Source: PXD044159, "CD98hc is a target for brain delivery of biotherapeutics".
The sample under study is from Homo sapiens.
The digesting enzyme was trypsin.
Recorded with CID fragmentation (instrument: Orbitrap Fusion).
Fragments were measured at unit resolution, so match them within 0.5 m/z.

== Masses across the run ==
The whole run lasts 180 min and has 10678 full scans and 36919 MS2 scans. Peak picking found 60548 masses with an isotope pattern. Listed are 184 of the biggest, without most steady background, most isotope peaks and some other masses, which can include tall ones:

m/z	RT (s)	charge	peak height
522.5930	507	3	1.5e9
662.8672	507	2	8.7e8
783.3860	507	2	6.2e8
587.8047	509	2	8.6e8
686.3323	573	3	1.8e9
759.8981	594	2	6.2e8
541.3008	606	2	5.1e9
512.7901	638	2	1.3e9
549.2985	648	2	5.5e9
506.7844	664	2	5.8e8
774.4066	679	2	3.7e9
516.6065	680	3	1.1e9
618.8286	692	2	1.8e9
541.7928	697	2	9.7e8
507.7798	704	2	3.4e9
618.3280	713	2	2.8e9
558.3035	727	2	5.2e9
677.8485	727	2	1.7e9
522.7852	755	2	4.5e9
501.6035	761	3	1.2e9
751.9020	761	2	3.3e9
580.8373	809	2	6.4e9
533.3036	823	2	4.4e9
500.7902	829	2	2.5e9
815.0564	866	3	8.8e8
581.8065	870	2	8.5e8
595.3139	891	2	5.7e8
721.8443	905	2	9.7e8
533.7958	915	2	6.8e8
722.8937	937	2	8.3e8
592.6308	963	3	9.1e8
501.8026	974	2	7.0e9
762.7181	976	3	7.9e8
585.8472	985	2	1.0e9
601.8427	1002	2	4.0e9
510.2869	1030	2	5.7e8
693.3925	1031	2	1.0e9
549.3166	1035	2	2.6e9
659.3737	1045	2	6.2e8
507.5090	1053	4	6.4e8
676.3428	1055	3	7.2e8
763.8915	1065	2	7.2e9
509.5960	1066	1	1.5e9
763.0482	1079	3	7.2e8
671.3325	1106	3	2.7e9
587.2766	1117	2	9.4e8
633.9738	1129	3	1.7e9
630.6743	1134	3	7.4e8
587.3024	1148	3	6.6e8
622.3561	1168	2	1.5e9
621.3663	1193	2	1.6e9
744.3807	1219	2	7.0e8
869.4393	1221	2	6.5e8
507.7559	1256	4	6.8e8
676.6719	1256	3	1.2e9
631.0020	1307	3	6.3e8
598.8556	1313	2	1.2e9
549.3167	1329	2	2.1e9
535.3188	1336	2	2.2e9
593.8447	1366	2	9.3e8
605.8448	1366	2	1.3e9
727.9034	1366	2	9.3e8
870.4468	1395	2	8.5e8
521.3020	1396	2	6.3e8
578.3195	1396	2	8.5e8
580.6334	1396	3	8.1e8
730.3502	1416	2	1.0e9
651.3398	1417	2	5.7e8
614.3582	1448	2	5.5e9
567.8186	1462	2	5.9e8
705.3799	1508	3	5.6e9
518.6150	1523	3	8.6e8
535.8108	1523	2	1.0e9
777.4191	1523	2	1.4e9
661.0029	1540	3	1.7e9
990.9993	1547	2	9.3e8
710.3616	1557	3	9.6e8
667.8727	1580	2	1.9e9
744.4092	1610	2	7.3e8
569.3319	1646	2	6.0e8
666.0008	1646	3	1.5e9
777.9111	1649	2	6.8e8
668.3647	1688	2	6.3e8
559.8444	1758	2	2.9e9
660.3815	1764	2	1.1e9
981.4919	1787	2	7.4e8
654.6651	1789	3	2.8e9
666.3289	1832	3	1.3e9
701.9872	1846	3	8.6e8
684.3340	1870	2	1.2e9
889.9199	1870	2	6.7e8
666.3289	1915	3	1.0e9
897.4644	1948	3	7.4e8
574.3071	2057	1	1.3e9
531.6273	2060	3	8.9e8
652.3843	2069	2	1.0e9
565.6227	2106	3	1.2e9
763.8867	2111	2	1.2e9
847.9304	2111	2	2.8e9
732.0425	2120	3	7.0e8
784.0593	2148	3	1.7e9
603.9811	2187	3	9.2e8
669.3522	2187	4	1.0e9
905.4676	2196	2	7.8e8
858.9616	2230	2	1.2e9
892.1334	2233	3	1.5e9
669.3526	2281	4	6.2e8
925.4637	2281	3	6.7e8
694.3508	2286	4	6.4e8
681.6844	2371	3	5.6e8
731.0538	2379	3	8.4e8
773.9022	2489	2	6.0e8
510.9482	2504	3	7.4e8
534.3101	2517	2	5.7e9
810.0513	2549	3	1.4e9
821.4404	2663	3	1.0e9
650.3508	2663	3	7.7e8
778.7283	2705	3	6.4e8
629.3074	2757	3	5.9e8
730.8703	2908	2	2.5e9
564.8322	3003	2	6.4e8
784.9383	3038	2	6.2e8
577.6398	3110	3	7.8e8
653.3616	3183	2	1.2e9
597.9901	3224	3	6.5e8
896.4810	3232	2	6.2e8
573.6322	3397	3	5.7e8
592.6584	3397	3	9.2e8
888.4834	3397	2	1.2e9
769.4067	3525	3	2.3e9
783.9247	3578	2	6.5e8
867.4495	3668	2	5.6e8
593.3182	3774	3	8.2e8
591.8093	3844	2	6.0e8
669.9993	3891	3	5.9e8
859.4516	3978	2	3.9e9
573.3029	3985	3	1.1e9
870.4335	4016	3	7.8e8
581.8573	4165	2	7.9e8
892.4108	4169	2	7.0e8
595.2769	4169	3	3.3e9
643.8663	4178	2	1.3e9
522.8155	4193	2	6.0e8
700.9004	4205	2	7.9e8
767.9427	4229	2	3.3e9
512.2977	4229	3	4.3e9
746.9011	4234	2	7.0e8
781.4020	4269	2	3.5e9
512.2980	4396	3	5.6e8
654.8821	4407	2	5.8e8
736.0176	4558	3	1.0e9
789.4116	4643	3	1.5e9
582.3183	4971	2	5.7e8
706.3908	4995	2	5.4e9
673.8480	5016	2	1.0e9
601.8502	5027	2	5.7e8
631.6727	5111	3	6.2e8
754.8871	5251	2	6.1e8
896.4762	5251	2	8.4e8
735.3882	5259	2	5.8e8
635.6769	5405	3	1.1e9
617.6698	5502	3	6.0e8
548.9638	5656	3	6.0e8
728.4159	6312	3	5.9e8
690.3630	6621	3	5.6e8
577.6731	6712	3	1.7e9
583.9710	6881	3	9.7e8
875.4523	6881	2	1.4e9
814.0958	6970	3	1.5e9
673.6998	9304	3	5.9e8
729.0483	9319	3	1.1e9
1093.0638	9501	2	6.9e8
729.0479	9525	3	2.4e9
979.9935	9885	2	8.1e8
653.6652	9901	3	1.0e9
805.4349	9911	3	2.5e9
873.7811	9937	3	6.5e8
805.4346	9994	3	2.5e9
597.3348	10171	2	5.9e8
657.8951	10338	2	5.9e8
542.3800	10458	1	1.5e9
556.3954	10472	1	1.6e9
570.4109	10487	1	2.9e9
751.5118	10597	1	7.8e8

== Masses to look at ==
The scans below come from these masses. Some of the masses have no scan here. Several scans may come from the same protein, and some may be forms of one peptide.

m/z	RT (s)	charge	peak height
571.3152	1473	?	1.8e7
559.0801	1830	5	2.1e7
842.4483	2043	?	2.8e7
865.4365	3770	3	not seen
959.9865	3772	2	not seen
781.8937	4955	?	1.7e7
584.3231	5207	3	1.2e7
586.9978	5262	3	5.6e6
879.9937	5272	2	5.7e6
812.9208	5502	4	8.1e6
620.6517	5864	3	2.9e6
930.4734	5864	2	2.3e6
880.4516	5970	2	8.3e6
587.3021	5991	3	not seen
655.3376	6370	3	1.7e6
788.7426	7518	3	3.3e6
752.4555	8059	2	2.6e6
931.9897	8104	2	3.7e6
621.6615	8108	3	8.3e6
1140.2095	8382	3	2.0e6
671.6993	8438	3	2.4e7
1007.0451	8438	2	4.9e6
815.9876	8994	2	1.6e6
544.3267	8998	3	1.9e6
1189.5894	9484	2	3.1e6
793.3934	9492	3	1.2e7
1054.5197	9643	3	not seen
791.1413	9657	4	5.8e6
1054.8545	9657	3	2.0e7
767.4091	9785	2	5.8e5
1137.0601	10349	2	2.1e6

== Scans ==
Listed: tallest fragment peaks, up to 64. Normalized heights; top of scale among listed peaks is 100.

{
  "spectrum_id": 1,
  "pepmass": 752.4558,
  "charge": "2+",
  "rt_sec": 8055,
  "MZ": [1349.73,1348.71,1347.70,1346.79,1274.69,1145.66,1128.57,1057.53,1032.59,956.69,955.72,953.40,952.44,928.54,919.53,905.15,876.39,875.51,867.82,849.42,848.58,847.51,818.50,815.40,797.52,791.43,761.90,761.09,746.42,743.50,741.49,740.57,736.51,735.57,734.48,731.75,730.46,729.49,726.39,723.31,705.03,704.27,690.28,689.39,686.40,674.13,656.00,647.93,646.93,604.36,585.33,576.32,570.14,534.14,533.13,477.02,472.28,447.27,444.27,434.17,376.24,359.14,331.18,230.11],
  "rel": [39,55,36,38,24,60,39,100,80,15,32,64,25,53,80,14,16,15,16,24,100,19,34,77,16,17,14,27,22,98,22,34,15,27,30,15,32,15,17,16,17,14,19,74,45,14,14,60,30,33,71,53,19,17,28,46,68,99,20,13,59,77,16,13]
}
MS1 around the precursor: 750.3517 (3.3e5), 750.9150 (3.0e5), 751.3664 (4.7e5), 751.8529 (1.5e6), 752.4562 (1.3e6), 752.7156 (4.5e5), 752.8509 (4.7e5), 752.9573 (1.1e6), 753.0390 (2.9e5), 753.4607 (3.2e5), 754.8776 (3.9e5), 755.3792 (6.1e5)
Suggested sequence: [TMT6plex]-EILTELEAK[TMT6plex]
Chance of being right: 0.99
From: E3 ubiquitin-protein ligase LRSAM1 (LRSAM1, Q6UWE0)
Identified fragments:
| m/z | ion |
|---|---|
| 1057.53 | b7 |
| 447.27 | y2 |
| 743.50 | prec-H2O++ |
| 1032.59 | y7 |
| 919.53 | y6 |
| 815.40 | b5 |
| 359.14 | b1 |
| 689.39 | y4 |
| 585.33 | b3 |
| 472.28 | b2 |
| 1145.66 | y8 |
| 376.24 | y1 |
| 928.54 | b6 |
| 576.32 | y3 |
| 686.40 | b4 |
| 1128.57 | b8 |
| 818.50 | y5 |
| 444.27 | a2 |
| 690.28 | y4 M+1 |
| 797.52 | b5-H2O |
| 331.18 | a1 |

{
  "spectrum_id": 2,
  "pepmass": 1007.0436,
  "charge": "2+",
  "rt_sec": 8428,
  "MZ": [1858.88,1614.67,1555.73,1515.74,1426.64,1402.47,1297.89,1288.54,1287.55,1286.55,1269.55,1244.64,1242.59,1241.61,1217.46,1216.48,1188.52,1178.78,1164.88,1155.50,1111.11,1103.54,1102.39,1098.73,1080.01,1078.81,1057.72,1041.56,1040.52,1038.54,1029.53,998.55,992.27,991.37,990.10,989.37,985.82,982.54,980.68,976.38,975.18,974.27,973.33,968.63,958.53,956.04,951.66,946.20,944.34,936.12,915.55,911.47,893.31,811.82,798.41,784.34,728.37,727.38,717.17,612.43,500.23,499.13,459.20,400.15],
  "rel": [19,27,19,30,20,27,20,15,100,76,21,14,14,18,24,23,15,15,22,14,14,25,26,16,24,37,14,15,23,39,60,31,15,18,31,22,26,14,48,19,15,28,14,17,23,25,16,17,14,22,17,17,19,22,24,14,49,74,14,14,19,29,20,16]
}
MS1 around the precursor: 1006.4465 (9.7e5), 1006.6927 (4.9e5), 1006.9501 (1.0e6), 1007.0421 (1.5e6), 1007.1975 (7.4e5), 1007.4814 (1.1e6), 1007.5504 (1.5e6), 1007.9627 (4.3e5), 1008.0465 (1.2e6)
Suggested sequence: [TMT6plex]-GIVLDALEQQEEGINR
Chance of being right: 0.99
From: PRA1 family protein 3 (ARL6IP5, O75915)
Identified fragments:
| m/z | ion |
|---|---|
| 1286.55 | y11 |
| 727.38 | b5 |
| 499.13 | b3 |
| 1102.39 | y9 |
| 798.41 | b6 |
| 1040.52 | b8 |
| 1269.55 | y11-NH3 |
| 459.20 | y4 |
| 911.47 | b7 |
| 400.15 | b2 |
| 1041.56 | b8 M+1 |
| 612.43 | b4 |
| 973.33 | y8 |
| 717.17 | y6 |

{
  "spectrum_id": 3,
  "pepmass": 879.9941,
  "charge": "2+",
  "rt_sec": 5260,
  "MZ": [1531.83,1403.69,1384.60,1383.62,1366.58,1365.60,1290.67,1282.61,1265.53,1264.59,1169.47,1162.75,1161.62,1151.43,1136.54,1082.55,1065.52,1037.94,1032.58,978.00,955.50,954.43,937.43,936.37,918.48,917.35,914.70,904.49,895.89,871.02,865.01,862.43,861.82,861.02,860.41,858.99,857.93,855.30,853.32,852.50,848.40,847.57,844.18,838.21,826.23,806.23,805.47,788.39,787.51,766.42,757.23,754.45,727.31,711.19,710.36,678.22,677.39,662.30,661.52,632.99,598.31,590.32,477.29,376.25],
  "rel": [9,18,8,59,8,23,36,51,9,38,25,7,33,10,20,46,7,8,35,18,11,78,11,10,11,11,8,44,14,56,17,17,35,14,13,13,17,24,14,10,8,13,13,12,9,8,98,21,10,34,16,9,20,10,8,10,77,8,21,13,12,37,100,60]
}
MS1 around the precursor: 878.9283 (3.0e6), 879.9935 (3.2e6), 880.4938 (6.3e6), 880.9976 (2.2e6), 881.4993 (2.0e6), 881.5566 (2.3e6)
Suggested sequence: VQQLEEQVQSLTK[TMT6plex]
Chance of being right: 0.99
From: EMILIN-1 (EMILIN1, Q9Y6C2)
Identified fragments:
| m/z | ion |
|---|---|
| 477.29 | y2 |
| 805.47 | y5 |
| 954.43 | b8 |
| 677.39 | y4 |
| 376.25 | y1 |
| 1383.62 | b12 |
| 871.02 | prec-H2O++ |
| 1282.61 | b11 |
| 1082.55 | b9 |
| 904.49 | y6 |
| 1264.59 | b11-H2O |
| 590.32 | y3 |
| 1290.67 | y9 |
| 1032.58 | y7 |
| 766.42 | y11++ |
| 1161.62 | y8 |
| 1169.47 | b10 |
| 855.30 | b7 |
| 1365.60 | b12-H2O |
| 788.39 | y5-NH3 |
| 727.31 | b6 |
| 1403.69 | y10 |
| 598.31 | b5 |
| 955.50 | b8 M+1 |
| 937.43 | b8-NH3 |
| 787.51 | y5-H2O |
| 936.37 | b8-H2O |
| 1151.43 | b10-H2O |
| 678.22 | y4 M+1 |
| 1531.83 | y11 |
| 1265.53 | b11-H2O M+1 |
| 1384.60 | b12 M+1 |
| 1366.58 | b12-H2O M+1 |
| 710.36 | b6-NH3 |
| 1162.75 | y8 M+1 |
| 1065.52 | b9-NH3 |

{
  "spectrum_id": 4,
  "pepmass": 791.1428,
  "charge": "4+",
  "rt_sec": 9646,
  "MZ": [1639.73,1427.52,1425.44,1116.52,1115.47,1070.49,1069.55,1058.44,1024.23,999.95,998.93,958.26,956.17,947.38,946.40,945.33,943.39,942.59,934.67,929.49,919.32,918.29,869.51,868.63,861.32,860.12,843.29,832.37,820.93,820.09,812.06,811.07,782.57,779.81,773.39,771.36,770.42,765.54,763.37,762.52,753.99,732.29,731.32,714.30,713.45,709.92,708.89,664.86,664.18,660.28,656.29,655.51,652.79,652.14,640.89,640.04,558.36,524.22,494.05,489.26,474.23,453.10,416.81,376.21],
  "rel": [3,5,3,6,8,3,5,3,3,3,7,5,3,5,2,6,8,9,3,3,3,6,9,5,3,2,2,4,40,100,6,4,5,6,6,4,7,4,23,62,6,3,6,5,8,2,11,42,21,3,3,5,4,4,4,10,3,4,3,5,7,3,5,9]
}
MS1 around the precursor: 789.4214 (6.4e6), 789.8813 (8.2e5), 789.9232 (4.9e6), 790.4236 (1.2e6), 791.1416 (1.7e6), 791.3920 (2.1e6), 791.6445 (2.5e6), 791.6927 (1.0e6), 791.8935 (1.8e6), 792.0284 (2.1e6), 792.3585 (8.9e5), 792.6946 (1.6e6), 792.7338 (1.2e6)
Suggested sequence: [TMT6plex]-LLSQEEGEYFNVPVPPEGSEANEELR
Chance of being right: 0.99
From: Protein kinase C beta type (PRKCB, P05771)
Identified fragments:
| m/z | ion |
|---|---|
| 820.09 | b12++ |
| 762.52 | y14++ |
| 664.18 | y12++ |
| 640.04 | b9++ |
| 942.59 | y17++ |
| 1115.47 | b8 or y10-H2O |
| 713.45 | y6-H2O or b10++ |
| 474.23 | y8++ |
| 731.32 | y6 |
| 812.06 | y15++ |
| 947.38 | y8 |
| 1024.23 | y18++ |
| 660.28 | y5 |
| 732.29 | y6 M+1 |

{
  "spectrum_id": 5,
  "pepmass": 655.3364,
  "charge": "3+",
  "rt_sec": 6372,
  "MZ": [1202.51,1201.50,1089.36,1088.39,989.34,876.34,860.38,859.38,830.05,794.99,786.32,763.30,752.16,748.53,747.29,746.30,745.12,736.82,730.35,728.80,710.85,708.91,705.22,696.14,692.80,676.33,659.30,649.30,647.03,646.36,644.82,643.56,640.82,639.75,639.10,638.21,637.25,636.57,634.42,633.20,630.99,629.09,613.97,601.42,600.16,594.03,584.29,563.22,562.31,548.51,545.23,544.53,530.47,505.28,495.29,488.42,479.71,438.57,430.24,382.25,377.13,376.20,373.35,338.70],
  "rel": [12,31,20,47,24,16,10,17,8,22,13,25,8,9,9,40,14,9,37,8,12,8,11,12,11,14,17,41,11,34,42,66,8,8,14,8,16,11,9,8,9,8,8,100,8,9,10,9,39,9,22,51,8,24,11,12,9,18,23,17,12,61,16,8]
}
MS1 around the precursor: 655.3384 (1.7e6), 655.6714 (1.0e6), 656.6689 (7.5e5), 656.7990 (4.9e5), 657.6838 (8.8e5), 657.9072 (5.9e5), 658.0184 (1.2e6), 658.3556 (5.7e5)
Suggested sequence: SGTNC[Carbamidomethyl]LENLVISNGEK[TMT6plex]
Chance of being right: 0.99
From: Brefeldin A-inhibited guanine nucleotide-exchange protein 2 (ARFGEF2, Q9Y6D5)
Identified fragments:
| m/z | ion |
|---|---|
| 601.42 | b11++ |
| 376.20 | y1 |
| 544.53 | b10++ or y8++ |
| 1088.39 | b10 |
| 644.82 | b12++ |
| 649.30 | prec-H2O+++ |
| 746.30 | y5-NH3 |
| 562.31 | y3 |
| 730.35 | b14++ |
| 1201.50 | b11 |
| 763.30 | y5 |
| 989.34 | b9 |
| 505.28 | y2 |
| 794.99 | b15++ |
| 1089.36 | b10 M+1 |
| 438.57 | b8++ or y6++ |
| 859.38 | y6-NH3 |
| 659.30 | y4-NH3 |
| 382.25 | y5++ |
| 876.34 | y6 or b8 |
| 676.33 | y4 |
| 488.42 | y7++ |
| 1202.51 | b11 M+1 |
| 377.13 | y1 M+1 |
| 495.29 | b9++ |
| 692.80 | b13-H2O++ |
| 860.38 | y6-NH3 M+1 |
| 747.29 | y5-NH3 M+1 |
| 563.22 | y3 M+1 |
| 633.20 | b6 |
| 338.70 | y4++ |

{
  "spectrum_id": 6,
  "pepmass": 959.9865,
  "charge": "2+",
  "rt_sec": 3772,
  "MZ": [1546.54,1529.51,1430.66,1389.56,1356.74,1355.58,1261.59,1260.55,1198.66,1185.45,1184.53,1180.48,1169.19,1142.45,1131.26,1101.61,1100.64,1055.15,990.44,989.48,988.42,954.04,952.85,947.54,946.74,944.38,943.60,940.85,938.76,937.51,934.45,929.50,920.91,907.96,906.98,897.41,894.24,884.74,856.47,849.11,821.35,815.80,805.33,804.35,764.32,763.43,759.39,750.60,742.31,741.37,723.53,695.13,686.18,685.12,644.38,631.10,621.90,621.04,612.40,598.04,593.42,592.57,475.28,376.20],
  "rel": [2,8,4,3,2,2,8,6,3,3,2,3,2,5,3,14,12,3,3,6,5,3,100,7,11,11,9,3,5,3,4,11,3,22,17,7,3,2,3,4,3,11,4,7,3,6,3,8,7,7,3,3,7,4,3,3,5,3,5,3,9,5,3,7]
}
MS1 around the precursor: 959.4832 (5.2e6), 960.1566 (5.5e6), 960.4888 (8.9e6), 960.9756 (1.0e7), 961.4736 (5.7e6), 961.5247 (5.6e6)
Suggested sequence: unassigned

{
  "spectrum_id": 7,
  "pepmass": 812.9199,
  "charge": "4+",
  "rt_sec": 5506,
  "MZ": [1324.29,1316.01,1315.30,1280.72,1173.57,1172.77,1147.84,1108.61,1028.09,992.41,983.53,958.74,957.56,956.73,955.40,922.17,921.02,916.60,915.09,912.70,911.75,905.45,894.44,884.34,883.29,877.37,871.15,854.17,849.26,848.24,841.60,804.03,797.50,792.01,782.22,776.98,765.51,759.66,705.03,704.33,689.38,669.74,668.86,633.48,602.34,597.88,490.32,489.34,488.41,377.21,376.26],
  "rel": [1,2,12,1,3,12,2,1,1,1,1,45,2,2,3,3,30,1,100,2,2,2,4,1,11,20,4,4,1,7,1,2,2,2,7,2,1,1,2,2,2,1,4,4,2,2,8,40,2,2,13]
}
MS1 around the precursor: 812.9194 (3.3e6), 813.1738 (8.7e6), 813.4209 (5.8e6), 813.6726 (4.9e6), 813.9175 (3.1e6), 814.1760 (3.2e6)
Suggested sequence: [TMT6plex]-PSVEGQQPAAAAAC[Carbamidomethyl]EPVDHAQSESILK[TMT6plex]
Chance of being right: 0.99
From: Inverted formin-2 (INF2, Q27J81)
Identified fragments:
| m/z | ion |
|---|---|
| 489.34 | y2 |
| 921.02 | y14++ or b25+++ |
| 376.26 | y1 |
| 1172.77 | b21++ |
| 1315.30 | b24-H2O++ |
| 490.32 | y2 M+1 |
| 668.86 | b12++ |
| 955.40 | b7 |
| 704.33 | b13++ |
| 1147.84 | y20++ |
| 689.38 | y4 |
| 602.34 | y3 |
| 377.21 | y1 M+1 |

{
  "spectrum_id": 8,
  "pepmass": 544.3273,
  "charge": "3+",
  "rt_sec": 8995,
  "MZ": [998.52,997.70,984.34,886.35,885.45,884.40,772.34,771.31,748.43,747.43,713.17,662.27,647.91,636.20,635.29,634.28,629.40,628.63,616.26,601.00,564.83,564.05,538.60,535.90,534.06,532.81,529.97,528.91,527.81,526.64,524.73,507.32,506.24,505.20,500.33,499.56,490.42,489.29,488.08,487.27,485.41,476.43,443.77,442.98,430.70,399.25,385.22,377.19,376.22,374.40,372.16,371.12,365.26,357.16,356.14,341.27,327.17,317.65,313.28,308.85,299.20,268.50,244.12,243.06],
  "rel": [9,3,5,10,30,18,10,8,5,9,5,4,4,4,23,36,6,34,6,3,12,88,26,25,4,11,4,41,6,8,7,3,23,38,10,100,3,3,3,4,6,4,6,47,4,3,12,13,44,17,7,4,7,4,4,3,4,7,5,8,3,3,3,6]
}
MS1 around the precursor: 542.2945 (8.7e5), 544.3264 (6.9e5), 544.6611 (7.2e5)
Suggested sequence: [TMT6plex]-EELGLILEEK[TMT6plex]
Chance of being right: 0.99
From: A-kinase anchor protein 9 (AKAP9, Q99996)
Identified fragments:
| m/z | ion |
|---|---|
| 499.56 | b7++ |
| 564.05 | b8++ |
| 442.98 | b6++ |
| 376.22 | y1 |
| 505.20 | y2 |
| 634.28 | y3 |
| 628.63 | b9++ |
| 538.60 | prec-H2O+++ |
| 884.40 | b6 |
| 374.40 | y4++ |
| 377.19 | y1 M+1 |
| 747.43 | y4 |
| 771.31 | b5 |
| 317.65 | y3++ |
| 616.26 | y3-H2O |
| 748.43 | y4 M+1 |
| 430.70 | y5++ |

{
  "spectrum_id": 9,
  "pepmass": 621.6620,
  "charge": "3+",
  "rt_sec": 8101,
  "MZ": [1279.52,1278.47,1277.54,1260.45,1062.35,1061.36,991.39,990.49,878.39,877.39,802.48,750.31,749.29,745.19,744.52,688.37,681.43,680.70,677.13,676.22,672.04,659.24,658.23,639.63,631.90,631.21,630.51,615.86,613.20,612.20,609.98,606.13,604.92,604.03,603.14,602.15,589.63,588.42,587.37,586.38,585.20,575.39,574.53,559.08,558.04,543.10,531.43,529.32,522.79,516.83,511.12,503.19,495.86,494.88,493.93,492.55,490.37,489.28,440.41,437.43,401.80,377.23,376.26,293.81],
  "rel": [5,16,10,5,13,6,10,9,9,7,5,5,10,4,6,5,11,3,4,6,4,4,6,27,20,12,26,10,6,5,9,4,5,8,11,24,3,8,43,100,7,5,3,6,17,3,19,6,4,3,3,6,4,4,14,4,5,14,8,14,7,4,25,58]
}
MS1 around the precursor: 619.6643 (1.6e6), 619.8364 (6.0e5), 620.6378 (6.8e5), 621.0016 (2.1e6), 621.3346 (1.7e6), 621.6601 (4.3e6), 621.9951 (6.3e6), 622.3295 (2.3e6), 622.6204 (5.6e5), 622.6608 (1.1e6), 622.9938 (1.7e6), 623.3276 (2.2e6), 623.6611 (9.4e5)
Suggested sequence: DSDGQVFGALASEPLK[TMT6plex]
Chance of being right: 0.99
From: Oxidation resistance protein 1 (OXR1, Q8N573)
Identified fragments:
| m/z | ion |
|---|---|
| 586.38 | y3 |
| 293.81 | y3++ |
| 587.37 | y3 M+1 |
| 639.63 | b13++ |
| 630.51 | b13-H2O++ |
| 376.26 | y1 |
| 602.15 | b6 |
| 531.43 | b11++ |
| 558.04 | y9++ |
| 437.43 | y6++ |
| 493.93 | y7++ |
| 489.28 | y2 |
| 631.21 | y10++ |
| 603.14 | b6 M+1 |
| 1277.54 | b13 |
| 749.29 | b7 |
| 615.86 | prec-H2O+++ |
| 990.49 | b10 |
| 877.39 | b9 |
| 401.80 | y5++ |
| 585.20 | b6-NH3 |
| 503.19 | b5 |
| 744.52 | b15++ |
| 529.32 | y8++ |
| 1061.36 | b11 |
| 750.31 | b7 M+1 |
| 490.37 | y2 M+1 |
| 802.48 | y5 |
| 377.23 | y1 M+1 |
| 495.86 | b10++ |

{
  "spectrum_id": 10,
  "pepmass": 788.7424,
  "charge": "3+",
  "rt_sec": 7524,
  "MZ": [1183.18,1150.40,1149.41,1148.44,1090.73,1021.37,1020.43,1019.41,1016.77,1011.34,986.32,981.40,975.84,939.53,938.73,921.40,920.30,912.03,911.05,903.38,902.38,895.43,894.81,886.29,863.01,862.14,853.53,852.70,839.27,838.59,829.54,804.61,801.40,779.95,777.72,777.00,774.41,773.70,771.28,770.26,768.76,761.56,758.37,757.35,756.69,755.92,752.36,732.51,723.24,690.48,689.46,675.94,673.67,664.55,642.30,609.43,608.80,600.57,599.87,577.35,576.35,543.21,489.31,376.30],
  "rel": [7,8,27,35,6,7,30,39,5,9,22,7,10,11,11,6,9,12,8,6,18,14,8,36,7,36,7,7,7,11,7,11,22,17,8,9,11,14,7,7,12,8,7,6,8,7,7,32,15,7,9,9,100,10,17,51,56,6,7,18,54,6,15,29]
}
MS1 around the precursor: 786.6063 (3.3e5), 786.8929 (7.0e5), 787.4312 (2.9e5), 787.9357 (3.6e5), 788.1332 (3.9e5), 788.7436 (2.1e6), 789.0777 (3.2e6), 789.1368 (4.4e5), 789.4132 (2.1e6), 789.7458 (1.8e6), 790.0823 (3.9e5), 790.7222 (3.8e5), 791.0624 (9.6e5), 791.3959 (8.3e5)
Suggested sequence: DDIAQVDYVEPSQNTISLK[TMT6plex]
Chance of being right: 0.99
From: Transcription elongation factor SPT5 (SUPT5H, O00267)
Identified fragments:
| m/z | ion |
|---|---|
| 673.67 | y10++ |
| 608.80 | y9++ |
| 576.35 | y3 |
| 1019.41 | b9 |
| 862.14 | y13++ |
| 1148.44 | b10 |
| 1020.43 | b9 M+1 |
| 376.30 | y1 |
| 1149.41 | b10 M+1 |
| 577.35 | y3 M+1 |
| 902.38 | b8-H2O |
| 642.30 | b6 |
| 723.24 | y11++ |
| 489.31 | y2 |
| 938.73 | b17++ |
| 804.61 | y12++ |
| 838.59 | b15++ |
| 975.84 | y15++ |
| 1011.34 | y16++ |
| 920.30 | b8 |
| 689.46 | y4 |
| 894.81 | b16++ |
| 599.87 | y9-H2O++ |
| 757.35 | b7 |
| 543.21 | b5 |
| 921.40 | b8 M+1 |

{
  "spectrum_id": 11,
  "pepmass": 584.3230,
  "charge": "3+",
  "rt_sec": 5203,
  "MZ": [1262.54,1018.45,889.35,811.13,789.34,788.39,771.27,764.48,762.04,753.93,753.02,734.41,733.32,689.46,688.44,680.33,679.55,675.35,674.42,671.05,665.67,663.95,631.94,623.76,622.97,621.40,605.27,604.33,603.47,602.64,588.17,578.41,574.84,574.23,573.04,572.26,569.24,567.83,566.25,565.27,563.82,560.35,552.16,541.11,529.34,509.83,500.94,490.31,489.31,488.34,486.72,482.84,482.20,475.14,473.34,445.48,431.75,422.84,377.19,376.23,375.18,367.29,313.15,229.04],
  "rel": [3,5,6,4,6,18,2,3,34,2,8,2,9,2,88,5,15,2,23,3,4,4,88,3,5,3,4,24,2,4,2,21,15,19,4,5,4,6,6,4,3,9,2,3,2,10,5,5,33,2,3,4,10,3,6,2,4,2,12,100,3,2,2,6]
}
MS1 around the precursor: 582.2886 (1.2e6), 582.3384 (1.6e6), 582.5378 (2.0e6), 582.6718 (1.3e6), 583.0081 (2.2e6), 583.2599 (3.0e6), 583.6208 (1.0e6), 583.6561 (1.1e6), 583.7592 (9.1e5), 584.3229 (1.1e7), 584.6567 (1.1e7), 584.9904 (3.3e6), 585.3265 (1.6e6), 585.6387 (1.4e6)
Suggested sequence: NNPVHLITEEDLK[TMT6plex]
Chance of being right: 0.99
From: E3 UFM1-protein ligase 1 (UFL1, O94874)
Identified fragments:
| m/z | ion |
|---|---|
| 376.23 | y1 |
| 631.94 | b11++ |
| 688.44 | b12++ |
| 762.04 | y11++ |
| 489.31 | y2 |
| 604.33 | y3 |
| 578.41 | prec-H2O+++ |
| 574.23 | b10++ |
| 788.39 | b7 |
| 679.55 | b12-H2O++ |
| 377.19 | y1 M+1 |
| 509.83 | b9++ |
| 482.20 | y6++ |
| 733.32 | y4 |
| 889.35 | b8 |
| 789.34 | b7 M+1 |
| 229.04 | b2 |
| 1018.45 | b9 |
| 490.31 | y2 M+1 |
| 605.27 | y3 M+1 |
| 663.95 | y9++ |
| 431.75 | y5++ |
| 1262.54 | b11 |
| 734.41 | y4 M+1 |
| 367.29 | y4++ |

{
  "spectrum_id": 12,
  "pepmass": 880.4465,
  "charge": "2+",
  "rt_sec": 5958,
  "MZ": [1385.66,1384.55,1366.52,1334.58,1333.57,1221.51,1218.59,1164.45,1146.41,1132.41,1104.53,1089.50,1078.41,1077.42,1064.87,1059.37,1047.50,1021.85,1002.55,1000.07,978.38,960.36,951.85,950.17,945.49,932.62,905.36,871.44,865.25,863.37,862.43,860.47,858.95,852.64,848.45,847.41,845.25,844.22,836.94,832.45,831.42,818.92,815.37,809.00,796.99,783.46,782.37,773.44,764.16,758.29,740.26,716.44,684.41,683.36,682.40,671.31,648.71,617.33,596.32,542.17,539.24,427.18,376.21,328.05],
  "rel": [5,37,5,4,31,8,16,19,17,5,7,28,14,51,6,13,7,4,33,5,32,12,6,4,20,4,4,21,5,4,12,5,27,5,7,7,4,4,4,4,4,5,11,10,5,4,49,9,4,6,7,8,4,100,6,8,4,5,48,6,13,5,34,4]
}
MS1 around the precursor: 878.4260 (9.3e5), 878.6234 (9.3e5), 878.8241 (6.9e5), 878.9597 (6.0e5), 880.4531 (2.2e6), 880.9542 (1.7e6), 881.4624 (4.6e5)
Suggested sequence: VDLVDESGYVSGYK[TMT6plex]
Chance of being right: 0.99
From: Tubulin polymerization-promoting protein (TPPP, O94811)
Identified fragments:
| m/z | ion |
|---|---|
| 683.36 | y4 |
| 1077.42 | b10 |
| 782.37 | y5 |
| 596.32 | y3 |
| 1384.55 | b13 |
| 376.21 | y1 |
| 1002.55 | y7 |
| 978.38 | b9 |
| 1333.57 | y10 |
| 1089.50 | y8 |
| 871.44 | prec-H2O++ |
| 945.49 | y6 |
| 1164.45 | b11 |
| 1146.41 | b11-H2O |
| 1218.59 | y9 |
| 1078.41 | b10 M+1 |
| 1059.37 | b10-H2O |
| 539.24 | y2 |
| 960.36 | b9-H2O |
| 815.37 | b8 |
| 773.44 | y12++ |
| 1221.51 | b12 |
| 671.31 | b6 |
| 740.26 | b7-H2O |
| 542.17 | b5 |
| 758.29 | b7 |
| 1366.52 | b13-H2O |
| 1385.66 | b13 M+1 |
| 427.18 | b4 |
| 328.05 | b3 |
| 684.41 | y4 M+1 |
| 783.46 | y5 M+1 |
| 1334.58 | y10 M+1 |

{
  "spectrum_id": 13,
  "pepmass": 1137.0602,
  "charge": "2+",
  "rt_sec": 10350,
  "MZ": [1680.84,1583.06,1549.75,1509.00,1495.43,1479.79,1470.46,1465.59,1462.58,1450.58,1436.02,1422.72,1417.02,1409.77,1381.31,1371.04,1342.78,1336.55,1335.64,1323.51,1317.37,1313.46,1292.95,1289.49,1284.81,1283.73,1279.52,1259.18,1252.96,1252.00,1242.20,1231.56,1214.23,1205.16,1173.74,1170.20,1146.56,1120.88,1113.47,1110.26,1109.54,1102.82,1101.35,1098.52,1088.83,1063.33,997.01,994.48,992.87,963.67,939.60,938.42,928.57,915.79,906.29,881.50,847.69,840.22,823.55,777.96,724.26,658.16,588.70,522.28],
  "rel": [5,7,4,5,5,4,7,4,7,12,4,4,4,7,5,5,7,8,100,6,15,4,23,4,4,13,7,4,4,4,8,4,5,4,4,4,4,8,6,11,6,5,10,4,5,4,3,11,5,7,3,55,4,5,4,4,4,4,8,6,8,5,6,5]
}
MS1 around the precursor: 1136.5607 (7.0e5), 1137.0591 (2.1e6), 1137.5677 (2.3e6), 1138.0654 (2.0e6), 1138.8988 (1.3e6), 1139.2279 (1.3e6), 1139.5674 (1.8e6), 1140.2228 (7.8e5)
Suggested sequence: [TMT6plex]-EYAMVDPEDISITELYR
Chance of being right: 0.99
From: Dedicator of cytokinesis protein 4 (DOCK4, Q8N1I0)
Identified fragments:
| m/z | ion |
|---|---|
| 1335.64 | y11 |
| 938.42 | b6 |
| 1450.58 | y12 |
| 994.48 | y8 |
| 724.26 | b4 |
| 1336.55 | y11 M+1 |
| 1279.52 | b9 |
| 1109.54 | y9 |
| 1680.84 | y14 |
| 522.28 | b2 |
| 881.50 | y7 |
| 1479.79 | b11 |
| 1146.56 | b8-H2O |
| 1549.75 | y13 |
| 939.60 | b6 M+1 |

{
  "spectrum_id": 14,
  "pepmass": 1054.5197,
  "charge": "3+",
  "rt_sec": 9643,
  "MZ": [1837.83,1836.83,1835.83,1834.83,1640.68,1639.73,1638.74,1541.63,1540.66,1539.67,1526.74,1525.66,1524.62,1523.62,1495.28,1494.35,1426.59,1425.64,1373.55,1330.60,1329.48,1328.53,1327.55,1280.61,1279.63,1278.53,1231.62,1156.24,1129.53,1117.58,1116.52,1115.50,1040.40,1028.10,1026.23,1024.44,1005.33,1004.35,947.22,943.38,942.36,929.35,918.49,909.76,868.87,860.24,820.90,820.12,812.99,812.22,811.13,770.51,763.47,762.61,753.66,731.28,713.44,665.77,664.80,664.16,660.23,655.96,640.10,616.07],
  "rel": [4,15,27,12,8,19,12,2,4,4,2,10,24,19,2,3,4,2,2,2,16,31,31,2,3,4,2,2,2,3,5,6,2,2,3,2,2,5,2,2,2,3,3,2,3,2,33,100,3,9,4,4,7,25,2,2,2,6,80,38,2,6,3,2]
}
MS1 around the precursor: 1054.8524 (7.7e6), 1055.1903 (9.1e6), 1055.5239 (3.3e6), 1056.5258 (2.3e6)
Same neutral mass as scan 4, at another charge and at about the same time. The peaks in common include that scan's b12++, y5, y6, y8, y14++, y15++ and y17++.
Suggested sequence: [TMT6plex]-LLSQEEGEYFNVPVPPEGSEANEELR
Chance of being right: 0.99
From: Protein kinase C beta type (PRKCB, P05771)
Identified fragments:
| m/z | ion |
|---|---|
| 820.12 | b12++ |
| 664.80 | y12++ |
| 1328.53 | y12 M+1 |
| 1327.55 | y12 |
| 762.61 | y14++ |
| 1523.62 | y14 |
| 1638.74 | b12 |
| 1834.83 | b14 |
| 812.22 | y15++ |
| 1115.50 | b8 |
| 1004.35 | y9 |
| 1116.52 | b8 M+1 |
| 1540.66 | b11 M+1 |
| 1278.53 | b9 |
| 1426.59 | y13 |
| 1539.67 | b11 |
| 1279.63 | b9 M+1 |
| 1494.35 | b25++ |
| 942.36 | y17++ |
| 1005.33 | y9 M+1 |
| 660.23 | y5 |
| 1425.64 | b10 |
| 947.22 | y8 |
| 731.28 | y6 |

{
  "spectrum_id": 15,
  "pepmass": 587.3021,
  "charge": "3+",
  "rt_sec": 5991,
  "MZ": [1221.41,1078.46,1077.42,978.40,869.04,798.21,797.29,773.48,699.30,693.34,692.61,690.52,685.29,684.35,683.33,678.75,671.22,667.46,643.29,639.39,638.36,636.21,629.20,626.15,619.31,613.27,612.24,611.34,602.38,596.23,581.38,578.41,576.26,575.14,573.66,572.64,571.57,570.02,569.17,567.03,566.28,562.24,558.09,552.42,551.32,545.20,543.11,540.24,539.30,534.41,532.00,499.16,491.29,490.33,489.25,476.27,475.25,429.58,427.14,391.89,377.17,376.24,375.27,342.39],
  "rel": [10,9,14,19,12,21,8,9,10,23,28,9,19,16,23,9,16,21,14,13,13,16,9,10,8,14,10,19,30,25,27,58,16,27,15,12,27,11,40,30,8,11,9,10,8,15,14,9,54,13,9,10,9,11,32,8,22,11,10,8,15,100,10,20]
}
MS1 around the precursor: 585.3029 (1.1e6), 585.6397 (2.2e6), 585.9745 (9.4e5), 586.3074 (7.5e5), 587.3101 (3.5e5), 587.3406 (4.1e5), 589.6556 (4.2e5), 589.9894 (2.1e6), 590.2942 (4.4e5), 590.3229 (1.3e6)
Same neutral mass as scan 12, at another charge. The peaks in common include that scan's b6, b9, b10, y1, y2, y3, y4 and y12++.
Suggested sequence: VDLVDESGYVSGYK[TMT6plex]
Chance of being right: 0.99
From: Tubulin polymerization-promoting protein (TPPP, O94811)
Identified fragments:
| m/z | ion |
|---|---|
| 376.24 | y1 |
| 578.41 | y3-H2O |
| 539.30 | y2 |
| 602.38 | b12-H2O++ |
| 581.38 | prec-H2O+++ |
| 596.23 | y3 |
| 683.33 | y4 |
| 667.46 | y10++ |
| 342.39 | y4++ |
| 611.34 | b12++ |
| 978.40 | b9 |
| 671.22 | b6 |
| 545.20 | y8++ |
| 377.17 | y1 M+1 |
| 1077.42 | b10 |
| 643.29 | a6 |
| 427.14 | b4 |
| 540.24 | y2 M+1 |
| 773.48 | y12++ |
| 1078.46 | b10 M+1 |
| 391.89 | y5++ |
| 797.29 | b8-H2O |

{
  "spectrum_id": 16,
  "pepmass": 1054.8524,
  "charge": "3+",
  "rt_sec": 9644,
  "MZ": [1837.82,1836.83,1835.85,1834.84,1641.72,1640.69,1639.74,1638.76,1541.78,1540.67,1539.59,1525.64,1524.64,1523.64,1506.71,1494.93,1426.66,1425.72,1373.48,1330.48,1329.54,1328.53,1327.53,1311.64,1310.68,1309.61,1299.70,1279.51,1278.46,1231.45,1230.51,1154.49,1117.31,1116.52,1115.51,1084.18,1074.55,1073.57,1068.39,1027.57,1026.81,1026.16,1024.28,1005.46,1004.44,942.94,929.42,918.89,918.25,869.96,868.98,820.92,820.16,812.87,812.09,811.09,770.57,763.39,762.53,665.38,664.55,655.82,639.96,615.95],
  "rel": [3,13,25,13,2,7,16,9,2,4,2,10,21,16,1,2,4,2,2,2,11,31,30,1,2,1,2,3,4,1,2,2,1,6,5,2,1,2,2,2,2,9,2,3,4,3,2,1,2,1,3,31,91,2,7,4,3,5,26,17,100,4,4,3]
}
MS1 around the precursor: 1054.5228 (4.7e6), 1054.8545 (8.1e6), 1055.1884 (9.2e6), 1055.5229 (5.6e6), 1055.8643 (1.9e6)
Suggested sequence: [TMT6plex]-LLSQEEGEYFNVPVPPEGSEANEELR with an M+1 precursor
Chance of being right: 0.45
Next best: [TMT6plex]-LLSQEEGEYFN[Deamidated]VPVPPEGSEANEELR, probability 0.35; [TMT6plex]-LLSQEEGEYFNVPVPPEGSEAN[Deamidated]EELR, probability 0.05
From: Protein kinase C beta type (PRKCB, P05771)
Identified fragments, taking the likeliest candidate:
| m/z | ion |
|---|---|
| 664.55 | y12++ |
| 820.16 | b12++ |
| 1328.53 | y12 M+1 |
| 1327.53 | y12 |
| 762.53 | y14++ |
| 1523.64 | y14 |
| 1834.84 | b14 |
| 1638.76 | b12 |
| 812.09 | y15++ |
| 1115.51 | b8 |
| 1278.46 | b9 |
| 1426.66 | y13 |
| 1004.44 | y9 |
| 942.94 | y17++ |
| 1279.51 | b9 M+1 |
| 1005.46 | y9 M+1 |
| 615.95 | y11++ |
| 868.98 | y16++ |
| 1230.51 | y11 |
| 1539.59 | b11 |
| 1231.45 | y11 M+1 |

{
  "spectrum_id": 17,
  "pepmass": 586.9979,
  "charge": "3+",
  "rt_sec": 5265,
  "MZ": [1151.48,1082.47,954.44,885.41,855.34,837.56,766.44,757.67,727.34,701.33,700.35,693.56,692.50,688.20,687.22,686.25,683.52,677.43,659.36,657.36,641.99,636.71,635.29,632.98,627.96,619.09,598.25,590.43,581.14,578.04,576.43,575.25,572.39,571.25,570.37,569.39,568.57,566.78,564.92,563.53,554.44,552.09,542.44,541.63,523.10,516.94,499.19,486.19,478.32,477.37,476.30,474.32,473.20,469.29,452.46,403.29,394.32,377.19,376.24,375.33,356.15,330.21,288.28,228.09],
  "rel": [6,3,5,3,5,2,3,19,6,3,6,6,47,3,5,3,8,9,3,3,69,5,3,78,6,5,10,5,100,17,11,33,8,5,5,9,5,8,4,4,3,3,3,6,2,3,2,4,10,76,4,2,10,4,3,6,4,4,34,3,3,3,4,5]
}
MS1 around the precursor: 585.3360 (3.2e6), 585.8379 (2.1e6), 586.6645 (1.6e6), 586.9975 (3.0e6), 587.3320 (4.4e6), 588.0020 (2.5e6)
Same neutral mass as scan 3, at another charge and at about the same time. The peaks in common include scan 3's b7, b8, b9, y1, y2, y3, y4 and y11++.
Suggested sequence: VQQLEEQVQSLTK[TMT6plex]
Chance of being right: 0.99
From: EMILIN-1 (EMILIN1, Q9Y6C2)
Identified fragments:
| m/z | ion |
|---|---|
| 632.98 | b11-H2O++ |
| 477.37 | y2 |
| 641.99 | b11++ |
| 692.50 | b12++ |
| 376.24 | y1 |
| 757.67 | y11-H2O++ |
| 598.25 | b5 |
| 478.32 | y2 M+1 |
| 677.43 | y4 |
| 572.39 | y3-H2O or y8-H2O++ |
| 727.34 | b6 |
| 954.44 | b8 |
| 590.43 | y3 |
| 228.09 | b2 |
| 855.34 | b7 |
| 469.29 | b4 |
| 377.19 | y1 M+1 |
| 1082.47 | b9 |
| 659.36 | y4-H2O |
| 516.94 | y7++ |
| 356.15 | b3 |
| 766.44 | y11++ |

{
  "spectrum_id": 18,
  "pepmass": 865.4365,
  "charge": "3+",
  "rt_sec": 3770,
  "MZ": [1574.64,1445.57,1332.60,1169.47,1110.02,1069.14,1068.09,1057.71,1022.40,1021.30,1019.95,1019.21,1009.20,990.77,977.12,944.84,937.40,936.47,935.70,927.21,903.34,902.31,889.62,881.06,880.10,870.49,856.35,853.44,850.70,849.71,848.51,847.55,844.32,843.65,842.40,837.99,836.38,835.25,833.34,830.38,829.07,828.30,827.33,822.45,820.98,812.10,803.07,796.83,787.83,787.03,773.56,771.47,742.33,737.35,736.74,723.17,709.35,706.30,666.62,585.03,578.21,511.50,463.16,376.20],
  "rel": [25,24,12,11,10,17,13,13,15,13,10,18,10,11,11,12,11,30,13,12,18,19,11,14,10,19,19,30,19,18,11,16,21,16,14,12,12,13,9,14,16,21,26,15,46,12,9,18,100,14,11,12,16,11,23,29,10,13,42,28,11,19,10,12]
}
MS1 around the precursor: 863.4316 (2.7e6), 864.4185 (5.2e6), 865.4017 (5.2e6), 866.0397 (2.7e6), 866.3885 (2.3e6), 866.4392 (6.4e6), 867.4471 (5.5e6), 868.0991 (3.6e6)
Suggested sequence: [TMT6plex]-VDNALQSGNSQESVTEQDSK[TMT6plex]
Chance of being right: 0.90
From: Immunoglobulin kappa constant (IGKC, P01834) (or a close relative)
Identified fragments:
| m/z | ion |
|---|---|
| 820.98 | b14-H2O++ |
| 936.47 | y6 |
| 853.44 | b6-NH3 |
| 736.74 | b12++ |
| 870.49 | b6 |
| 1019.21 | y17++ |
| 742.33 | b5 |
| 830.38 | b14++ |
| 1057.71 | b18-H2O++ |
| 835.25 | y5 |
| 706.30 | y4 |
| 927.21 | y15++ |
| 376.20 | y1 |
| 944.84 | b16++ |
| 771.47 | b13-H2O++ |
| 578.21 | y3 |
| 937.40 | y6 M+1 |
| 463.16 | y2 |
| 1110.02 | b19++ |
| 1009.20 | b17++ |

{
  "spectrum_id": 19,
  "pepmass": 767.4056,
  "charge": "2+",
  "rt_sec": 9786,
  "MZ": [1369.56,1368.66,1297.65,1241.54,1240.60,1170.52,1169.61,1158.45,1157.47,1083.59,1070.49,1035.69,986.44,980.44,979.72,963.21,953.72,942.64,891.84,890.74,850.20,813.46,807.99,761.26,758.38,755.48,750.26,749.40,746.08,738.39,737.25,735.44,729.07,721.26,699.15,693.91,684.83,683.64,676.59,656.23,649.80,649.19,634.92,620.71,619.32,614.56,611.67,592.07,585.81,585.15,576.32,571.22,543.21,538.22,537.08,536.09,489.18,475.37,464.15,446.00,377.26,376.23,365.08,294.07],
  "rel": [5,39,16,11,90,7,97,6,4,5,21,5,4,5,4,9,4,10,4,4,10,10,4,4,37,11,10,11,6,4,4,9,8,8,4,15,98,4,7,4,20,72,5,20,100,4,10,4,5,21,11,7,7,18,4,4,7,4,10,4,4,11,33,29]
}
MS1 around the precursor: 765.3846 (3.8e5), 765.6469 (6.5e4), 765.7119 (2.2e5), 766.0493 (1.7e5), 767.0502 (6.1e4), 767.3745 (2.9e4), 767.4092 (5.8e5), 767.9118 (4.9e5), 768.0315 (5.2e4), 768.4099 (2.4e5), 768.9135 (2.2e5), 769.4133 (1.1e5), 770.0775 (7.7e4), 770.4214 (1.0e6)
Suggested sequence: [TMT6plex]-LDLLEEQVAGAM[Oxidation]
Chance of being right: 0.99
From: EMILIN-1 (EMILIN1, Q9Y6C2)
Identified fragments:
| m/z | ion |
|---|---|
| 1169.61 | b8 |
| 1240.60 | b9 |
| 1368.66 | b11 |
| 758.38 | prec-H2O++ |
| 365.08 | y4 |
| 294.07 | y3 |
| 1070.49 | b7 |
| 1297.65 | b10 |
| 1241.54 | b9 M+1 |
| 850.20 | y8 |
| 813.46 | b5 |
| 464.15 | y5 |
| 721.26 | y7 |
| 1170.52 | b8 M+1 |
| 571.22 | b3 |
| 1369.56 | b11 M+1 |
| 592.07 | y6 |

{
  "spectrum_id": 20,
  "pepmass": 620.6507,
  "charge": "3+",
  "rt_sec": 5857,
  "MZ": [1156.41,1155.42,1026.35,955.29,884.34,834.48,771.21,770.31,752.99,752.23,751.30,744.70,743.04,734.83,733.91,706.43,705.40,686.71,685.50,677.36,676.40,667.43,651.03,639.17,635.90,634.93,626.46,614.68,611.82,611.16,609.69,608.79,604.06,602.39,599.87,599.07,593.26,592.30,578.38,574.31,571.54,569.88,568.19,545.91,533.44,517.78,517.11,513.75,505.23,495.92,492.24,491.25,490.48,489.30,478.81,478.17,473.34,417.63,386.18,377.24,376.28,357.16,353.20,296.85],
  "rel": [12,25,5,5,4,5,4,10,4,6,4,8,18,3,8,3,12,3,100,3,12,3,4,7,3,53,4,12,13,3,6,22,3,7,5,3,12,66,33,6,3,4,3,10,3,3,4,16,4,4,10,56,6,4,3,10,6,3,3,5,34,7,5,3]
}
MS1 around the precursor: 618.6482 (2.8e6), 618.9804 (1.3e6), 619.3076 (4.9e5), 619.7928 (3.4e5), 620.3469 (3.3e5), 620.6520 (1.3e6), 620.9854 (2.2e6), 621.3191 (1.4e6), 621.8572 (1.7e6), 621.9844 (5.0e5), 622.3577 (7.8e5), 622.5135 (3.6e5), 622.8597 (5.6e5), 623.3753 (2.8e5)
Suggested sequence: QDLPNAMNAAEITDK[TMT6plex]
Chance of being right: 0.99
From: ADP-ribosylation factor 1 (ARF1, P84077) (or a close relative)
Identified fragments:
| m/z | ion |
|---|---|
| 685.50 | b13++ |
| 592.30 | y3 |
| 491.25 | y2 |
| 634.93 | b12++ |
| 376.28 | y1 |
| 578.38 | b11++ |
| 1155.42 | b11 |
| 743.04 | b14++ |
| 513.75 | b10++ |
| 676.40 | b13-H2O++ |
| 1156.41 | b11 M+1 |
| 705.40 | y4 |
| 593.26 | y3 M+1 |
| 614.68 | prec-H2O+++ |
| 770.31 | b7 |
| 492.24 | y2 M+1 |
| 545.91 | y8++ |
| 478.17 | b9++ |
| 733.91 | b14-H2O++ |
| 639.17 | b6 |
| 357.16 | b3 |
| 574.31 | y3-H2O |
| 473.34 | y2-H2O |
| 834.48 | y5 |
| 1026.35 | b10 |
| 353.20 | y4++ |
| 955.29 | b9 |
| 377.24 | y1 M+1 |
| 771.21 | b7 M+1 |
| 884.34 | b8 |
| 568.19 | b5 |
| 706.43 | y4 M+1 |

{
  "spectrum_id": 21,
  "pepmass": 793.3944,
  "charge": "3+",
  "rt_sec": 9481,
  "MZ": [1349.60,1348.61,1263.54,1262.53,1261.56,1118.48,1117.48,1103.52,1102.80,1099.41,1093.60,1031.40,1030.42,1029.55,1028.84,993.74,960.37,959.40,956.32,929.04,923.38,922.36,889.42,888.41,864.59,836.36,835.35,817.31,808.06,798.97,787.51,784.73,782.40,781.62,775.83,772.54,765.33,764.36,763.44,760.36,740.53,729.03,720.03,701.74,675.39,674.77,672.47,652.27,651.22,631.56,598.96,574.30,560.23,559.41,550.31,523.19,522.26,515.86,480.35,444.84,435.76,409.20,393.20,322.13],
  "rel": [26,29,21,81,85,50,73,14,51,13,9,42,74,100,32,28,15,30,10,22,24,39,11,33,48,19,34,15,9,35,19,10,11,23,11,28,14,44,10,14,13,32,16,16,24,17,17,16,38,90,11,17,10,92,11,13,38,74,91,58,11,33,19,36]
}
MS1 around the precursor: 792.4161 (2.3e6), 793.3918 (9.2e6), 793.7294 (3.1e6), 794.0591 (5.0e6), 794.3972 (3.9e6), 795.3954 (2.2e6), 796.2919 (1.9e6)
Suggested sequence: [TMT6plex]-SEGAGEGAAASPELSALEEAFR
Chance of being right: 0.99
From: Tubulin polymerization-promoting protein (TPPP, O94811)
Identified fragments:
| m/z | ion |
|---|---|
| 559.41 | b11++ |
| 631.56 | y11++ |
| 1261.56 | y11 |
| 1262.53 | y11 M+1 |
| 1117.48 | b11 |
| 1102.80 | b21++ |
| 1118.48 | b11 M+1 |
| 864.59 | b17++ |
| 764.36 | y6 |
| 922.36 | y8 |
| 651.22 | y5 |
| 522.26 | y4 |
| 322.13 | y2 |
| 798.97 | b16-H2O++ |
| 835.35 | y7 |
| 888.41 | b8 |
| 1028.84 | b20++ |
| 729.03 | b14++ |
| 959.40 | b9 |
| 1348.61 | y12 |
| 772.54 | b15++ or y15-H2O++ |
| 993.74 | b19++ |
| 1349.60 | y12 M+1 |
| 923.38 | y8 M+1 |
| 781.62 | y15++ |
| 929.04 | b18++ |
| 836.36 | y7 M+1 |
| 393.20 | y3 |
| 787.51 | prec-H2O+++ |
| 672.47 | b13++ |
| 574.30 | b4 |
| 674.77 | y12++ |
| 720.03 | b14-H2O++ |
| 652.27 | y5 M+1 |
| 817.31 | b7 |
| 960.37 | b9 M+1 |
| 760.36 | b6 |
| 765.33 | y6 M+1 |
| 523.19 | y4 M+1 |
| 550.31 | b11-H2O++ |
| 889.42 | b8 M+1 |
| 598.96 | b12-H2O++ |
| 763.44 | b15-H2O++ |
| 808.06 | b16++ |
| 1093.60 | b21-H2O++ |

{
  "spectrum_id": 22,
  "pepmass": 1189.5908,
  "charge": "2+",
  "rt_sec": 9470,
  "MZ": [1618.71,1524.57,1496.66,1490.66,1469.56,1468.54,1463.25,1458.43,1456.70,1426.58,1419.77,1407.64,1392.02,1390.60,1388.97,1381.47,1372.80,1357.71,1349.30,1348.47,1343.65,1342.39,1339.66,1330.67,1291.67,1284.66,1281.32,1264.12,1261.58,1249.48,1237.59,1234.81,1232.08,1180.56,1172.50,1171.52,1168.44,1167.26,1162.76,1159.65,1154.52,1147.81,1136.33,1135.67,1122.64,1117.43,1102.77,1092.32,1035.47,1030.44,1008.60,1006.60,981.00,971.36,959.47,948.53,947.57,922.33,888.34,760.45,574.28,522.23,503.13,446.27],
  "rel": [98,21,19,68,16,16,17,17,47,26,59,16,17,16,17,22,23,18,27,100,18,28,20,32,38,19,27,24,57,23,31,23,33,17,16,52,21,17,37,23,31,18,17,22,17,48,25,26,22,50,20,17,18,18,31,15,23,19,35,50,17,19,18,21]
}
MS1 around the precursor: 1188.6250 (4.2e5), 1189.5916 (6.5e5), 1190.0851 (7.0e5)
The same neutral mass as scan 21, in a different charge state and at about the same time. Shared peaks include scan 21's b6, b8, b9, b11, y4, y8, y11 and y12.
Suggested sequence: [TMT6plex]-SEGAGEGAAASPELSALEEAFR
Chance of being right: 0.99
From: Tubulin polymerization-promoting protein (TPPP, O94811)
Identified fragments:
| m/z | ion |
|---|---|
| 1348.47 | y12 |
| 1618.71 | y16 |
| 1490.66 | y14 |
| 1419.77 | y13 |
| 1261.58 | y11 |
| 1030.44 | b10 |
| 760.45 | b6 |
| 1117.43 | b11 |
| 1456.70 | b14 |
| 888.34 | b8 |
| 959.47 | b9 |
| 1349.30 | y12 M+1 |
| 1035.47 | y9 |
| 446.27 | b2 |
| 522.23 | y4 |
| 922.33 | y8 |
| 503.13 | b3 |
| 1343.65 | b13 |
| 1180.56 | prec-H2O++ |
| 574.28 | b4 |

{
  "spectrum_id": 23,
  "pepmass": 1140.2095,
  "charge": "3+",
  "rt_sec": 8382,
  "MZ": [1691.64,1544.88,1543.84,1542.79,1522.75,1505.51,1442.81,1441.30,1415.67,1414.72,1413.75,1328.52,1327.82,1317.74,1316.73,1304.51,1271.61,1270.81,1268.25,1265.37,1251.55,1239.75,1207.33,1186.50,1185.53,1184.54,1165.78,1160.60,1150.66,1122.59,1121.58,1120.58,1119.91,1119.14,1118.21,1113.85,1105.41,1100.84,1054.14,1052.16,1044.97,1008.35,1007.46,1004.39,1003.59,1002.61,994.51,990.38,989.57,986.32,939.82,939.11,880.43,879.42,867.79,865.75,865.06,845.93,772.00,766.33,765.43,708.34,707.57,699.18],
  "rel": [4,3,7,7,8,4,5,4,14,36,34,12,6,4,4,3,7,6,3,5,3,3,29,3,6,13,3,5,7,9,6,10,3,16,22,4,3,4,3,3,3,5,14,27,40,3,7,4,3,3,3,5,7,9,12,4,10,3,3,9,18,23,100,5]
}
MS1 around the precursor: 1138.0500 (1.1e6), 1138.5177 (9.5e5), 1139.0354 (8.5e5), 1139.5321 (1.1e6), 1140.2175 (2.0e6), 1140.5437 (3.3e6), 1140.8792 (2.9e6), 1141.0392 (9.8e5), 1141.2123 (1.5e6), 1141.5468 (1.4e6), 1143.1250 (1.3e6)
Suggested sequence: [TMT6plex]-KPEDWDEEMDGEWEPPVIQNPEYK[TMT6plex]
Chance of being right: 0.65
Next best: K[TMT6plex]PEDWDEEMDGEWEPPVIQNPEYK[TMT6plex], probability 0.20
The fragments leave the site open.
From: Calreticulin (CALR, P27797)
Identified fragments, taking the likeliest candidate:
| m/z | ion |
|---|---|
| 707.57 | y10++ |
| 1003.59 | b14++ |
| 1414.72 | y10 M+1 |
| 1413.75 | y10 |
| 765.43 | y4 |
| 1007.46 | y6 |
| 865.06 | y12++ |
| 1120.58 | y7 |
| 879.42 | y5 |
| 766.33 | y4 M+1 |
| 1543.84 | y11 M+1 |
| 1542.79 | y11 |
| 880.43 | y5 M+1 |
| 1121.58 | y7 M+1 |
| 1008.35 | y6 M+1 |
| 1316.73 | y9 |
| 1317.74 | y9 M+1 |
| 989.57 | y6-H2O |
| 845.93 | b12++ |

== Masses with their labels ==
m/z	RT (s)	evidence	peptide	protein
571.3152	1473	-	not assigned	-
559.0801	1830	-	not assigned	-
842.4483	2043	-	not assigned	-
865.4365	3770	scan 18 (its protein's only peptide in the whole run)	[TMT6plex]-VDNALQSGNSQESVTEQDSK[TMT6plex]	IGKC (or a close relative) (rests on one peptide)
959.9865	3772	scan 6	not assigned	-
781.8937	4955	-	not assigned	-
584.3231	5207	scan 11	NNPVHLITEEDLK[TMT6plex]	UFL1
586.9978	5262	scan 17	VQQLEEQVQSLTK[TMT6plex]	EMILIN1
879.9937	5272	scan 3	VQQLEEQVQSLTK[TMT6plex]	EMILIN1
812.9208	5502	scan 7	[TMT6plex]-PSVEGQQPAAAAAC[Carbamidomethyl]EPVDHAQSESILK[TMT6plex]	INF2
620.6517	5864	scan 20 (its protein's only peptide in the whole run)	QDLPNAMNAAEITDK[TMT6plex]	ARF1 (or a close relative) (rests on one peptide)
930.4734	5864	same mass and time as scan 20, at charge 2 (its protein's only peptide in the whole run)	QDLPNAMNAAEITDK[TMT6plex]	ARF1 (or a close relative) (rests on one peptide)
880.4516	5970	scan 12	VDLVDESGYVSGYK[TMT6plex]	TPPP
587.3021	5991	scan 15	VDLVDESGYVSGYK[TMT6plex]	TPPP
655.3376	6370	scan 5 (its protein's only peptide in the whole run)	SGTNC[Carbamidomethyl]LENLVISNGEK[TMT6plex]	ARFGEF2 (rests on one peptide)
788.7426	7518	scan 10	DDIAQVDYVEPSQNTISLK[TMT6plex]	SUPT5H
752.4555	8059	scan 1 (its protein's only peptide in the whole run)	[TMT6plex]-EILTELEAK[TMT6plex]	LRSAM1 (rests on one peptide)
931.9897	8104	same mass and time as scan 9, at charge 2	DSDGQVFGALASEPLK[TMT6plex]	OXR1
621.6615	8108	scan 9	DSDGQVFGALASEPLK[TMT6plex]	OXR1
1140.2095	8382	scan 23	[TMT6plex]-KPEDWDEEMDGEWEPPVIQNPEYK[TMT6plex] (site uncertain)	CALR
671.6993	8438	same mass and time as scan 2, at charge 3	[TMT6plex]-GIVLDALEQQEEGINR	ARL6IP5
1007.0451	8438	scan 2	[TMT6plex]-GIVLDALEQQEEGINR	ARL6IP5
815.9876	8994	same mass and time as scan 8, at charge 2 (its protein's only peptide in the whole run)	[TMT6plex]-EELGLILEEK[TMT6plex]	AKAP9 (rests on one peptide)
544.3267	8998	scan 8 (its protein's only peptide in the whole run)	[TMT6plex]-EELGLILEEK[TMT6plex]	AKAP9 (rests on one peptide)
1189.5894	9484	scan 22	[TMT6plex]-SEGAGEGAAASPELSALEEAFR	TPPP
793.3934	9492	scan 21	[TMT6plex]-SEGAGEGAAASPELSALEEAFR	TPPP
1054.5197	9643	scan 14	[TMT6plex]-LLSQEEGEYFNVPVPPEGSEANEELR	PRKCB
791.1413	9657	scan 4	[TMT6plex]-LLSQEEGEYFNVPVPPEGSEANEELR	PRKCB
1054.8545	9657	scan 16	[TMT6plex]-LLSQEEGEYFNVPVPPEGSEANEELR with an M+1 precursor (modification uncertain)	PRKCB
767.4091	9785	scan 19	[TMT6plex]-LDLLEEQVAGAM[Oxidation]	EMILIN1
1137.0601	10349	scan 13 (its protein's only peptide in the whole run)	[TMT6plex]-EYAMVDPEDISITELYR	DOCK4 (rests on one peptide)

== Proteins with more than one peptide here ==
- Scans 3, 17 and 19: 2 peptides of EMILIN-1 (EMILIN1, Q9Y6C2). These scans cover residues 178-190 and 464-475 of its 1016 residues.
- Scans 12, 15, 21 and 22: 2 peptides of Tubulin polymerization-promoting protein (TPPP, O94811). These scans cover residues 35-56 and 193-206 of its 219 residues.